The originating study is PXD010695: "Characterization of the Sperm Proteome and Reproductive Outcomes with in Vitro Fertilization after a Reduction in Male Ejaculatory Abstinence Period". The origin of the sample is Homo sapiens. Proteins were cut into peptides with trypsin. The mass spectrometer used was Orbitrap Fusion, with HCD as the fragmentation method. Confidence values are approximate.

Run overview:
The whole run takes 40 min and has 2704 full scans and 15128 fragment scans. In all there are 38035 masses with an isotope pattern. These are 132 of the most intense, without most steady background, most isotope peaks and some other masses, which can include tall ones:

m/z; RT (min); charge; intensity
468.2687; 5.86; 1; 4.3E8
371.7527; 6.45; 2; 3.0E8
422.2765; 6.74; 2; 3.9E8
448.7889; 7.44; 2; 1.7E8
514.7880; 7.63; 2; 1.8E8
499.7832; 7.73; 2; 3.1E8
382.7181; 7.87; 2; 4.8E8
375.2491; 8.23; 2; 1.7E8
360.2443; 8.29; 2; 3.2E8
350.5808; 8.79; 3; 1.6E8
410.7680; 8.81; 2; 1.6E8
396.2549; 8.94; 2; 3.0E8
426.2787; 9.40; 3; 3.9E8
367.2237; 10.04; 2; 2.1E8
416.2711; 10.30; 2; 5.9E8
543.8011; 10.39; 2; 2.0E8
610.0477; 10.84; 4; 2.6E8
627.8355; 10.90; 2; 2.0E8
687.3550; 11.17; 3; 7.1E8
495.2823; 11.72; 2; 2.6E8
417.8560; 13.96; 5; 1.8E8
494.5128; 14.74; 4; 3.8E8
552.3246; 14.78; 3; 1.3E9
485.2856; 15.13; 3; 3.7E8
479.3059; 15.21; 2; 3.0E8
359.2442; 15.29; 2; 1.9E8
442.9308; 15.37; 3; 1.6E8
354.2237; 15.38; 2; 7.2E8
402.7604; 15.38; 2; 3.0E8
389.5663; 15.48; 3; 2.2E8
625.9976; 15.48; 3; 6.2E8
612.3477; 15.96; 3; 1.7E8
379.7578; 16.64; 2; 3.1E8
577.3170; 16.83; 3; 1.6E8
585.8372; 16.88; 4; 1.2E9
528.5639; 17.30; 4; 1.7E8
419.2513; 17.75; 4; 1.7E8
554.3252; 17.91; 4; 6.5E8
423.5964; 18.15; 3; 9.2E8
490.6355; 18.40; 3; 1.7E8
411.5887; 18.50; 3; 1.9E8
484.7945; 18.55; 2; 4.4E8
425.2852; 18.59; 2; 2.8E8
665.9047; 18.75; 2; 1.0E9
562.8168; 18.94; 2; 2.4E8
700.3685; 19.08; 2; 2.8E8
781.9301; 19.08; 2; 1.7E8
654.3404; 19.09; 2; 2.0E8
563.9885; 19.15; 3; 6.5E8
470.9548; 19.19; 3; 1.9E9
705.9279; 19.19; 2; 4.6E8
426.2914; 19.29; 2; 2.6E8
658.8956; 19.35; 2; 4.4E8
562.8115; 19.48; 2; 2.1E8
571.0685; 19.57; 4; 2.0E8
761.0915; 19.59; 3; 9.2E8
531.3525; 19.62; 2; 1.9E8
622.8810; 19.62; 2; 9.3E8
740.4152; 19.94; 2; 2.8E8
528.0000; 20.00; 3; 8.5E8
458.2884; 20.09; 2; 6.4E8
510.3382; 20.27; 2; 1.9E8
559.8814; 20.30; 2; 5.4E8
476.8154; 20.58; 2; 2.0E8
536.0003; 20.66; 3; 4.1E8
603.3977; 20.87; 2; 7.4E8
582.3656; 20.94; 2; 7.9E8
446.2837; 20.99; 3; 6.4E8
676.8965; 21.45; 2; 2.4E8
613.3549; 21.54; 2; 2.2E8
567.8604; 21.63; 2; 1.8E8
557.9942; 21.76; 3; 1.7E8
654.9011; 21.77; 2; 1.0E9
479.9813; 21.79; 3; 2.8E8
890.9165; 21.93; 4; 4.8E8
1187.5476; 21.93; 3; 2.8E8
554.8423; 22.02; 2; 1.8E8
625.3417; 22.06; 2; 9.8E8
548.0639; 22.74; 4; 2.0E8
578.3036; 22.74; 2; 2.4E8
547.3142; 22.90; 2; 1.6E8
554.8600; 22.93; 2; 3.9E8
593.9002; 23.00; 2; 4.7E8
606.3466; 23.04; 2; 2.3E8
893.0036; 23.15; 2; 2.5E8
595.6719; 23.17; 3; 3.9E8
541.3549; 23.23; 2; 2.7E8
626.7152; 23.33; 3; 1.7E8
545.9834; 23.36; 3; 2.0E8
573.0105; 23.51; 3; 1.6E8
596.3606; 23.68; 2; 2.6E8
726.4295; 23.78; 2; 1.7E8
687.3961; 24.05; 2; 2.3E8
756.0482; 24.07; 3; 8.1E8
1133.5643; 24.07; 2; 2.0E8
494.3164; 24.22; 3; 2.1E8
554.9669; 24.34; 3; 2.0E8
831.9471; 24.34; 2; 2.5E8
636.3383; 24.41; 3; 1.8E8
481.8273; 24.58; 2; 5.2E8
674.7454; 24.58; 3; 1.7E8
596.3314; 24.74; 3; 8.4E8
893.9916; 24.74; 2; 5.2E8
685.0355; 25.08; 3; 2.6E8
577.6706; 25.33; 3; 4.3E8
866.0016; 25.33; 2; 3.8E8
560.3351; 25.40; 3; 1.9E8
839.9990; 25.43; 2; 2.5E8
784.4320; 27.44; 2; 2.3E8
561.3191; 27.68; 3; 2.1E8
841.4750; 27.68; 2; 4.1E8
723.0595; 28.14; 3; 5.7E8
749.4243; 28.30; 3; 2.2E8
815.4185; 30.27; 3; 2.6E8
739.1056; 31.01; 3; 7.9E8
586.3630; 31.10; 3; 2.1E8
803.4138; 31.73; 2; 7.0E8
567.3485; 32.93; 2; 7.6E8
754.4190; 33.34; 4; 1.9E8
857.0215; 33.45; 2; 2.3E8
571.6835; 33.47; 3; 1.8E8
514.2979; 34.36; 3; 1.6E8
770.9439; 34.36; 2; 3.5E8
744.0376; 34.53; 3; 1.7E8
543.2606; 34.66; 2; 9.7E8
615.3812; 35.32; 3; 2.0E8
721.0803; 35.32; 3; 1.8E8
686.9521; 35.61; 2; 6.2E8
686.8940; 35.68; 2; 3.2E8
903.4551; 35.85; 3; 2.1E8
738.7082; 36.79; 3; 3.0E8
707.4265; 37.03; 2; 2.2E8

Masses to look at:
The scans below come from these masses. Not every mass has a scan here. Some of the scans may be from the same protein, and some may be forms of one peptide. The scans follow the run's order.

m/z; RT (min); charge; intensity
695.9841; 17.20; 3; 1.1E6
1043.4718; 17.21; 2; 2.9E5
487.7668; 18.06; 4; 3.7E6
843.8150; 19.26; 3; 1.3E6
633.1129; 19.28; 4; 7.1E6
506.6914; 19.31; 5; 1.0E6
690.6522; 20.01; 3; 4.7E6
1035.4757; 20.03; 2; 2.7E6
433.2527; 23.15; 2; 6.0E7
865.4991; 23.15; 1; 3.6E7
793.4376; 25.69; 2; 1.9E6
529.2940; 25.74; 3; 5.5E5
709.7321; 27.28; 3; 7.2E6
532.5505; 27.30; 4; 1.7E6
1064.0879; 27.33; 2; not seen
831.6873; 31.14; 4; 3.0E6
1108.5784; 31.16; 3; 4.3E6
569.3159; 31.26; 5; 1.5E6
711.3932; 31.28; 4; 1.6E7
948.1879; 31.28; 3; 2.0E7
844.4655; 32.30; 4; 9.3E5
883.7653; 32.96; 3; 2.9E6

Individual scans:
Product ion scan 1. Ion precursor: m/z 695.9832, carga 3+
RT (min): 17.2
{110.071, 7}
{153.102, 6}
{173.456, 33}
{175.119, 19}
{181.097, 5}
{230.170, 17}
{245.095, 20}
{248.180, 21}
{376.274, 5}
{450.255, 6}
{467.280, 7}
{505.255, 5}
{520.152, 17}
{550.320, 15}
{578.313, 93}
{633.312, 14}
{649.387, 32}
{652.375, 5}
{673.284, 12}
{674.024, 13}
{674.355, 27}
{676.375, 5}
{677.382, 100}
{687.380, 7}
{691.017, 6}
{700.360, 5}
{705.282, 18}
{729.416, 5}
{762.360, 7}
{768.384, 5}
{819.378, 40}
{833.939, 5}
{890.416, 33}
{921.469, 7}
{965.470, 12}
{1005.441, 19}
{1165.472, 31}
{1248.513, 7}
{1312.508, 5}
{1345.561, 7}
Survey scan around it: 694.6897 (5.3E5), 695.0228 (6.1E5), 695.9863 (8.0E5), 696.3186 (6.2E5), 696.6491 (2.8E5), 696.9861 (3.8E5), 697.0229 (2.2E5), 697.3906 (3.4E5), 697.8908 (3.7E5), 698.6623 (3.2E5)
Sequence: (+229.16)-YGQVPM(+15.99)C(+57.02)DAGEQC(+57.02)AVR
Posterior probability: 99%
Fragment ions:
y1	175.119
intact tag	230.170
internal PM(+15.99)	245.095
b2	450.255
y4	505.255
internal PM(+15.99)C(+57.02)D	520.152
a3	550.320
b3	578.313
y5	633.312
a4	649.387
y12-CH4SO 2+	673.284
b4	677.382
y12 2+	705.282
y6	762.360
y7	819.378
y8	890.416
b6	921.469
y9	1005.441
y10	1165.472
y11-CH4SO	1248.513
y11	1312.508
y12-CH4SO	1345.561

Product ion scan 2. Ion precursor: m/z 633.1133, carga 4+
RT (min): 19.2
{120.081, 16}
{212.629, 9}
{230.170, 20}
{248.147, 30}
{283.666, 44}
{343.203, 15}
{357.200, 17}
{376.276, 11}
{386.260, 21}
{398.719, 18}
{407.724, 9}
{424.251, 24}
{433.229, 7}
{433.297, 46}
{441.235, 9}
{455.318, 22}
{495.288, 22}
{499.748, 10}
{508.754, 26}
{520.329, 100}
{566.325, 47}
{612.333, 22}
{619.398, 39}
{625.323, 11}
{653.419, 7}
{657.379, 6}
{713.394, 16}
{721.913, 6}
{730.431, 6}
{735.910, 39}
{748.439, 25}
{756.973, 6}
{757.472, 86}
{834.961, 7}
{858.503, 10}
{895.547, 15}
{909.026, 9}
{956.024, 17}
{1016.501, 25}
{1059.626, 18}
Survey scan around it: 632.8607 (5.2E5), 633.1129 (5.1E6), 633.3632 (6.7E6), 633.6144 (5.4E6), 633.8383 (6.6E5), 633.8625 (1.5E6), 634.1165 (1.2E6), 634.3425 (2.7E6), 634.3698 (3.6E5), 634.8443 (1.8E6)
Sequence: (+229.16)-GHAAFTSDPK(+229.16)PTIEVSGK(+229.16)
Posterior probability: 99%
Fragment ions:
immonium F	120.081
b2 2+	212.629
intact tag	230.170
b3 2+	248.147
b4 2+	283.666
b5 2+	357.200
y1	376.276
b6-H2O 2+	398.719
b6 2+	407.724
b2	424.251
y2	433.297
internal PTIE	441.235
internal PK(+229.16)	455.318
b3	495.288
b8-H2O 2+	499.748
b8 2+	508.754
y3	520.329
b4	566.325
y4	619.398
internal PK(+229.16)PT	653.419
internal SDPK(+229.16)	657.379
b5	713.394
y5-H2O	730.431
b10 2+	735.910
y5	748.439
y10 2+	757.472
b12 2+	834.961
y12 2+	858.503
internal PK(+229.16)PTIE	895.547
y13 2+	909.026
b14 2+	956.024
b8	1016.501
y8	1059.626

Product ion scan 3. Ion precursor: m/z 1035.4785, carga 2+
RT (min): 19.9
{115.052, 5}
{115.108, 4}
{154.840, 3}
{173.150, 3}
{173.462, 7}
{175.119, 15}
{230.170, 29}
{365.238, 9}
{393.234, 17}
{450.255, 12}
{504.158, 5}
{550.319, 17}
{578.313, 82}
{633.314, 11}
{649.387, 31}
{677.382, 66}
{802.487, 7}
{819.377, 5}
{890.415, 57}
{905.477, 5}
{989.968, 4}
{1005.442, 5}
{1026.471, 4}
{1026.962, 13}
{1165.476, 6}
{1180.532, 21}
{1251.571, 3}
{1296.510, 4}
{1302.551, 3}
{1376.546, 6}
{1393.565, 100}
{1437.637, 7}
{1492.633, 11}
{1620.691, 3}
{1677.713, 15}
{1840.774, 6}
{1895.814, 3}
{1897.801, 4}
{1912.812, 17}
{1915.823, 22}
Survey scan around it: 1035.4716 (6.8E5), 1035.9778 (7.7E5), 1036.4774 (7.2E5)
Relative to scan 1, the neutral mass is about 15.99 Da lighter. Recurring here: scan 1's b3, b4, y1, y5, y7, y8, y9 and y10. Shifted by that mass: that scan's b6 to 905.477, y11 to 1296.510.
Sequence: (+229.16)-YGQVPMC(+57.02)DAGEQC(+57.02)AVR
Posterior probability: 99%
Fragment ions:
y1	175.119
intact tag	230.170
a1	365.238
b1	393.234
b2	450.255
internal PMC(+57.02)D	504.158
a3	550.319
b3	578.313
y5	633.314
a4	649.387
b4	677.382
y7	819.377
y8	890.415
b6	905.477
y9	1005.442
precursor-H2O 2+	1026.471
precursor-NH3 2+	1026.962
y10	1165.476
b8	1180.532
b9	1251.571
y11	1296.510
y12-NH3	1376.546
y12	1393.565
b11	1437.637
y13	1492.633
y14	1620.691
y15	1677.713
b15	1895.814

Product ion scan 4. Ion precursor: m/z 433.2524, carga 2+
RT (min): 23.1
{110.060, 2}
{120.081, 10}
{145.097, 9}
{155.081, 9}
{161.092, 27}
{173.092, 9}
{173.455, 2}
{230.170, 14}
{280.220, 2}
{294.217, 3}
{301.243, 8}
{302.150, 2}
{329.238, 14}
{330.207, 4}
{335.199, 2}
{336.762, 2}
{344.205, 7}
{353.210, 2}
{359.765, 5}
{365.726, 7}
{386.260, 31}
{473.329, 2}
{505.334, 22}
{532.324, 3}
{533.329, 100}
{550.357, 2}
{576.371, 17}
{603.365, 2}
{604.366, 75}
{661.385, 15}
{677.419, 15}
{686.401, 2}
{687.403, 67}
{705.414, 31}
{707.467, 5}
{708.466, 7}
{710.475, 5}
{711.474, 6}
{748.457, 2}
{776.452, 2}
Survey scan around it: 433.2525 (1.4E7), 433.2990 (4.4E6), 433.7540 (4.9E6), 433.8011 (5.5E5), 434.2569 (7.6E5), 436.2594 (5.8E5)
Sequence: (+229.16)-VGFATAA
Posterior probability: 99%
Fragment ions:
immonium F	120.081
internal AT-CO	145.097
internal AT-H2O	155.081
y2	161.092
internal AT	173.092
intact tag	230.170
a1	301.243
b1	329.238
b2	386.260
a3	505.334
b3	533.329
a4	576.371
b4	604.366
a5	677.419
b5-H2O	687.403
b5	705.414
a6	748.457
b6	776.452

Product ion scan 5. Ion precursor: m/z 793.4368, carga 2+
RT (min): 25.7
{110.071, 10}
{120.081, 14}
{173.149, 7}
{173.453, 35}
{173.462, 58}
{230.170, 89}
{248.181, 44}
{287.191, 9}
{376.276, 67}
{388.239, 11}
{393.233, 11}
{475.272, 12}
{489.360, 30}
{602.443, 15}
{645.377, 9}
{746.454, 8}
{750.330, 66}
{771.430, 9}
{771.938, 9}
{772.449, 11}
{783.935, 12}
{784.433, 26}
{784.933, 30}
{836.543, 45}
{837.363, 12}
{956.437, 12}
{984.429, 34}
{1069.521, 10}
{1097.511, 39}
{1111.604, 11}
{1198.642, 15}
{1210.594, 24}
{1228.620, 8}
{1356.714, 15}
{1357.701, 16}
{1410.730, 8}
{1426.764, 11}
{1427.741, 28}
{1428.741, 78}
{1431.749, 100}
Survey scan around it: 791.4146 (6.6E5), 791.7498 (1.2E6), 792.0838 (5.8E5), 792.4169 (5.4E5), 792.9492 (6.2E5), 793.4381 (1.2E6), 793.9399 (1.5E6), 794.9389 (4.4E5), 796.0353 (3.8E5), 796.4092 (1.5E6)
Sequence: (+229.16)-GTSC(+57.02)N(+0.98)SFLLK(+229.16)
Posterior probability: 99%
Fragment ions:
immonium F	120.081
intact tag	230.170
b1	287.191
y1	376.276
b2	388.239
b3	475.272
y2	489.360
y3	602.443
b5	750.330
precursor-H2O 2+	784.433
precursor-H2O 2+ iso1	784.933
y5	836.543
b6	837.363
a7	956.437
b7	984.429
a8	1069.521
b8	1097.511
y7	1111.604
y8	1198.642
b9	1210.594

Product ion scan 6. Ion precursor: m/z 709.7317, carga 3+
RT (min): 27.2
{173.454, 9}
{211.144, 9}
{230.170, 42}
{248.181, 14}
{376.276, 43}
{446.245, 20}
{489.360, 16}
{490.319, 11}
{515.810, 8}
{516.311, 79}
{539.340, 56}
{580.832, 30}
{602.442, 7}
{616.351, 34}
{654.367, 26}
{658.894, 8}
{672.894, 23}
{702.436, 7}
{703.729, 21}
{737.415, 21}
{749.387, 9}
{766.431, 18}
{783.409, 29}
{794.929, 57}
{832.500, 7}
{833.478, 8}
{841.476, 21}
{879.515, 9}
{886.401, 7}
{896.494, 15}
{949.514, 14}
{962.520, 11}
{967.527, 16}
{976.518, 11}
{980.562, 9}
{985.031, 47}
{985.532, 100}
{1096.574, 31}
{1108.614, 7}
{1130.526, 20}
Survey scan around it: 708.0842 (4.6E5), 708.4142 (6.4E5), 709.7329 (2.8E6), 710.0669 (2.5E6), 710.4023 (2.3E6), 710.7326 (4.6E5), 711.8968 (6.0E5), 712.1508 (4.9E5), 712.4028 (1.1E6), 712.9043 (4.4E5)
Sequence: (+229.16)-TDK(+229.16)LDEALEDYK(+229.16)
Posterior probability: 99%
Fragment ions:
intact tag	230.170
y1	376.276
b2	446.245
b5 2+	516.311
y2	539.340
b6 2+	580.832
b7 2+	616.351
y3	654.367
b8 2+	672.894
precursor-H2O 3+	703.729
b9 2+	737.415
y4	783.409
b10 2+	794.929
y10 2+	841.476
y5	896.494
y6-H2O	949.514
y6	967.527
y7	1096.574

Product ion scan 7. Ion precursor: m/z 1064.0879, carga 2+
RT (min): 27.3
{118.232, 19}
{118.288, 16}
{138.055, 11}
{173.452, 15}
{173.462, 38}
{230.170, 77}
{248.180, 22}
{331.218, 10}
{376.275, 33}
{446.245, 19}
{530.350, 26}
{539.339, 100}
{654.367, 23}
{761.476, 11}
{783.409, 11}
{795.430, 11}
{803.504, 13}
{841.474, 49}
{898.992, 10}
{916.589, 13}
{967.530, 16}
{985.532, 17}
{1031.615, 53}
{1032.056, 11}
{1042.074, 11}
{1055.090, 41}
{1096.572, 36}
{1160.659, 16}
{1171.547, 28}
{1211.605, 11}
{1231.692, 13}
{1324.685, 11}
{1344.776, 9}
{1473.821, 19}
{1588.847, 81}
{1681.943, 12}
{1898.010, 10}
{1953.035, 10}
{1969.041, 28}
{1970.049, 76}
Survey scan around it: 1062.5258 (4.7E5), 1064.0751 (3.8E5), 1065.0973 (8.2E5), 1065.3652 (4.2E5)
The same neutral mass as scan 6, in a different charge state and at about the same time. The peaks in common include that scan's b2, y1, y2, y3, y4, y6, y7 and y10 2+.
Sequence: (+229.16)-TDK(+229.16)LDEALEDYK(+229.16)
Posterior probability: 90%
Fragment ions:
intact tag	230.170
b1	331.218
y1	376.275
b2	446.245
y2	539.339
y3	654.367
y4	783.409
b3	803.504
y10 2+	841.474
y11 2+	898.992
b4	916.589
y6	967.530
b5	1031.615
precursor-H2O 2+	1055.090
y7	1096.572
b6	1160.659
y8	1211.605
b7	1231.692
y9	1324.685
b8	1344.776
b9	1473.821
b10	1588.847
y10	1681.943

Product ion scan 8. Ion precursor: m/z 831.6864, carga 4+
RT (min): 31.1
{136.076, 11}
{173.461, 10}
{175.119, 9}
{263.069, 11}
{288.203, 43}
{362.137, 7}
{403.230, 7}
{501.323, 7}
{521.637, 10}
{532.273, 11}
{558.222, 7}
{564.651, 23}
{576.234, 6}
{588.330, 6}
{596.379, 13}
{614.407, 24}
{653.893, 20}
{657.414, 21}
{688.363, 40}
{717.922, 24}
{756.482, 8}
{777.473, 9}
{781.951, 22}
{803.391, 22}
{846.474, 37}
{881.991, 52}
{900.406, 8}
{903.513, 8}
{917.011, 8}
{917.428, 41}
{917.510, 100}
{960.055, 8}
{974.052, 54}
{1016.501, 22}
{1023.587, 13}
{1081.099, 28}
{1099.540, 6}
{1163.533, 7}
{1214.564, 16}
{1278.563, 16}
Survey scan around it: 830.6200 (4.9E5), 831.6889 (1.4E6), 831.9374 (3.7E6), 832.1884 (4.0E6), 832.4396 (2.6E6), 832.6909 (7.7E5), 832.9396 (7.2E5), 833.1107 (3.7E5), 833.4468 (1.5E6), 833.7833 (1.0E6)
Sequence: (+229.16)-TLGLYGK(+229.16)DQQEAALVDM(+15.99)VNDGVEDLR
Posterior probability: 99%
Fragment ions:
immonium Y	136.076
y1	175.119
internal DM(+15.99)	263.069
y2	288.203
internal VDM(+15.99)	362.137
y3	403.230
b3	501.323
y4	532.273
b7 2+	596.379
b4	614.407
b8 2+	653.893
y6	688.363
b9 2+	717.922
b5	777.473
b10 2+	781.951
y7	803.391
b11 2+	846.474
b12 2+	881.991
y8-NH3	900.406
y8	917.428
b13 2+	917.510
b14 2+	974.052
y9	1016.501
b15 2+	1023.587
b16 2+	1081.099
y10-CH4SO	1099.540
y10	1163.533
y11-CH4SO	1214.564
y11	1278.563

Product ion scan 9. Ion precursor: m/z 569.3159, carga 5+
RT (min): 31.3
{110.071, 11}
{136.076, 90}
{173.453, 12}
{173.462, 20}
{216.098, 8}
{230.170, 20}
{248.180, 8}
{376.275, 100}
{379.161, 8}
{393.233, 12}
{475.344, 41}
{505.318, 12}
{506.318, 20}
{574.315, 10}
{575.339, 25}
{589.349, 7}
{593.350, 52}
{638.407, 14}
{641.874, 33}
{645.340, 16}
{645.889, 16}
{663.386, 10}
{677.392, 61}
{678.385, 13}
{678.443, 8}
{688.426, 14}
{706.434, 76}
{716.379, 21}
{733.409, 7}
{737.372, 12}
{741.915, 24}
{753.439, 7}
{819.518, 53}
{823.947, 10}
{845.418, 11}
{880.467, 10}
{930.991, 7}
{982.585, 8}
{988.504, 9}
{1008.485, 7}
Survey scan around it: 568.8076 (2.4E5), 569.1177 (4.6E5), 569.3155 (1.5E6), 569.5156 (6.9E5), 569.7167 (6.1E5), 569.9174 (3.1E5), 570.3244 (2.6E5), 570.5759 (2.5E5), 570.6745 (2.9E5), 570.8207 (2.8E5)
Sequence: (+229.16)-YISLIYTNYEAGK(+229.16)DDYVK(+229.16)
Posterior probability: 99%
Fragment ions:
immonium Y	136.076
internal TN	216.098
intact tag	230.170
y1	376.275
internal YTN	379.161
b1	393.233
y2	475.344
b2	506.318
b3-H2O	575.339
b3	593.350
y3	638.407
y7 2+	641.874
internal GK(+229.16)DD	645.340
y8 2+	677.392
a4	678.443
b4-H2O	688.426
b4	706.434
y9 2+	741.915
y4	753.439
b5	819.518
y11 2+	880.467
y12 2+	930.991
b6	982.585

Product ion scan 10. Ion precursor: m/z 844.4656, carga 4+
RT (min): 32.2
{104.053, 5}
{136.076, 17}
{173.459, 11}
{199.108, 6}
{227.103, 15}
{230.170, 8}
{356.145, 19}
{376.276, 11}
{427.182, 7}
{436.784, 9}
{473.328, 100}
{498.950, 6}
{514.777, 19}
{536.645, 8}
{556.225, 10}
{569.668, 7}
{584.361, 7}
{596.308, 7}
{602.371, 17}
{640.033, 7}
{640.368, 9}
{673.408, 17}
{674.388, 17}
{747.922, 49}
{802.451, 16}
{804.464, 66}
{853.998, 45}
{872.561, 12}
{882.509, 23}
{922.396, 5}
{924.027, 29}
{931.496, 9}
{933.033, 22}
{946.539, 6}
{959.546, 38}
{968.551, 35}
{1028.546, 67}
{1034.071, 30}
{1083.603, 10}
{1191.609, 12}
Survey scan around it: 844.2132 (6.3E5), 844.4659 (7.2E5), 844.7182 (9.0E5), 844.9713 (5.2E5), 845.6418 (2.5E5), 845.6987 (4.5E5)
Sequence: (+229.16)-LGK(+229.16)DPNTYFIVGTAM(+15.99)VYPEEAEPK(+229.16) picked at isotope +2
Posterior probability: 90%
Fragment ions:
immonium M	104.053
immonium Y	136.076
internal PE-CO	199.108
internal PE	227.103
intact tag	230.170
internal PEE	356.145
y1	376.276
internal PEEA	427.182
b4 2+	436.784
y2	473.328
y7 2+	514.777
internal PEEAE	556.225
y3-H2O	584.361
y8 2+	596.308
y3	602.371
y4	673.408
b8 2+	674.388
b9 2+	747.922
y5	802.451
b10 2+	804.464
b11 2+	853.998
b4	872.561
b12 2+	882.509
b13-H2O 2+	924.027
y6	931.496
b13 2+	933.033
b14-H2O 2+	959.546
b14 2+	968.551
y7	1028.546
y8	1191.609

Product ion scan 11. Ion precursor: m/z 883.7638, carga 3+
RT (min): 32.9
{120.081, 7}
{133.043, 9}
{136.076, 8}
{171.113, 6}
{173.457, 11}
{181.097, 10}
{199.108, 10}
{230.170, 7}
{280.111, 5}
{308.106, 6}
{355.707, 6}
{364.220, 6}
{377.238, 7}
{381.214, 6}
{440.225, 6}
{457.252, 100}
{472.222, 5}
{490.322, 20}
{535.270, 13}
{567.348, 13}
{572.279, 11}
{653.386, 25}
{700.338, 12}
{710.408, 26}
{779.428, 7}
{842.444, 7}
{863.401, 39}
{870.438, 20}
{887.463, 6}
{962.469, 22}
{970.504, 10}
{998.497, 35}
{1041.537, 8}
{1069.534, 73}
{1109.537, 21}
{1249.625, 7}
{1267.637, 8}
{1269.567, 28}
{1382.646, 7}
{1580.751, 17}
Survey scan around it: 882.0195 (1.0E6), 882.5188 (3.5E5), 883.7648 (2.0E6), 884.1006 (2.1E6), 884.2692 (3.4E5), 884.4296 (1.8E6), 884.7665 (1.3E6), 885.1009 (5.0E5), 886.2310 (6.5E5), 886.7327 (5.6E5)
Sequence: (+229.16)-FLYGC(+57.02)QAPTIC(+57.02)FVYQDPQGR
Posterior probability: 99%
Fragment ions:
immonium F	120.081
immonium C(cam)	133.043
immonium Y	136.076
internal PT-CO	171.113
internal PT-H2O	181.097
internal PT	199.108
intact tag	230.170
internal C(+57.02)F-CO	280.111
internal C(+57.02)F	308.106
b1	377.238
y4-NH3	440.225
y4	457.252
internal PTIC(+57.02)	472.222
b2	490.322
y5	572.279
b3	653.386
y6	700.338
b4	710.408
a5	842.444
y7	863.401
b5	870.438
y8	962.469
a6	970.504
b6	998.497
a7	1041.537
b7	1069.534
y9	1109.537
b9-H2O	1249.625
b9	1267.637
y10	1269.567
y11	1382.646
y13	1580.751

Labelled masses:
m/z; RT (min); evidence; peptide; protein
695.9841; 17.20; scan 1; (+229.16)-YGQVPM(+15.99)C(+57.02)DAGEQC(+57.02)AVR; CARTPT
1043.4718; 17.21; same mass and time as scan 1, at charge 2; (+229.16)-YGQVPM(+15.99)C(+57.02)DAGEQC(+57.02)AVR; CARTPT
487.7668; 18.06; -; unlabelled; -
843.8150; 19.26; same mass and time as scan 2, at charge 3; (+229.16)-GHAAFTSDPK(+229.16)PTIEVSGK(+229.16); GSR
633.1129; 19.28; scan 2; (+229.16)-GHAAFTSDPK(+229.16)PTIEVSGK(+229.16); GSR
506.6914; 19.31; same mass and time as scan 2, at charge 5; (+229.16)-GHAAFTSDPK(+229.16)PTIEVSGK(+229.16); GSR
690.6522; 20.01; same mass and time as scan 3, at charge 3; (+229.16)-YGQVPMC(+57.02)DAGEQC(+57.02)AVR; CARTPT
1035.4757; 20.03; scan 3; (+229.16)-YGQVPMC(+57.02)DAGEQC(+57.02)AVR; CARTPT
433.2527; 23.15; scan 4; (+229.16)-VGFATAA; PGC
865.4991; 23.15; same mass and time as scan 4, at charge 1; (+229.16)-VGFATAA; PGC
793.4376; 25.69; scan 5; (+229.16)-GTSC(+57.02)N(+0.98)SFLLK(+229.16); CARTPT
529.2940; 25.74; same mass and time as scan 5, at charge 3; (+229.16)-GTSC(+57.02)N(+0.98)SFLLK(+229.16); CARTPT
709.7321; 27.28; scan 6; (+229.16)-TDK(+229.16)LDEALEDYK(+229.16); TTC1
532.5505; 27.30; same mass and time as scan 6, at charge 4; (+229.16)-TDK(+229.16)LDEALEDYK(+229.16); TTC1
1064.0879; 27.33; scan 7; (+229.16)-TDK(+229.16)LDEALEDYK(+229.16); TTC1
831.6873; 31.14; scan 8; (+229.16)-TLGLYGK(+229.16)DQQEAALVDM(+15.99)VNDGVEDLR; GSTP1
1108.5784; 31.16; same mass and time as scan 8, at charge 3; (+229.16)-TLGLYGK(+229.16)DQQEAALVDM(+15.99)VNDGVEDLR; GSTP1
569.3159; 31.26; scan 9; (+229.16)-YISLIYTNYEAGK(+229.16)DDYVK(+229.16); GSTP1
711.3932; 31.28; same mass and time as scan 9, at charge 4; (+229.16)-YISLIYTNYEAGK(+229.16)DDYVK(+229.16); GSTP1
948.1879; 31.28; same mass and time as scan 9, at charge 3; (+229.16)-YISLIYTNYEAGK(+229.16)DDYVK(+229.16); GSTP1
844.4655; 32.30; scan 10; (+229.16)-LGK(+229.16)DPNTYFIVGTAM(+15.99)VYPEEAEPK(+229.16) picked at isotope +2; DDB1
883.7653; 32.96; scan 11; (+229.16)-FLYGC(+57.02)QAPTIC(+57.02)FVYQDPQGR; DDB1

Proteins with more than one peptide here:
- Scans 1, 3 and 5: 2 peptides of Cocaine- and amphetamine-regulated transcript protein (CARTPT, Q16568). These scans cover residues 76-91 and 105-114 of its 116 residues.
- Scans 8 and 9: 2 peptides of Glutathione S-transferase P (GSTP1, P09211). These scans cover residues 76-101 and 104-121 of its 210 residues.
- Scans 10 and 11: 2 peptides of DNA damage-binding protein 1 (DDB1, Q16531). These scans cover residues 169-188 and 821-844 of its 1140 residues.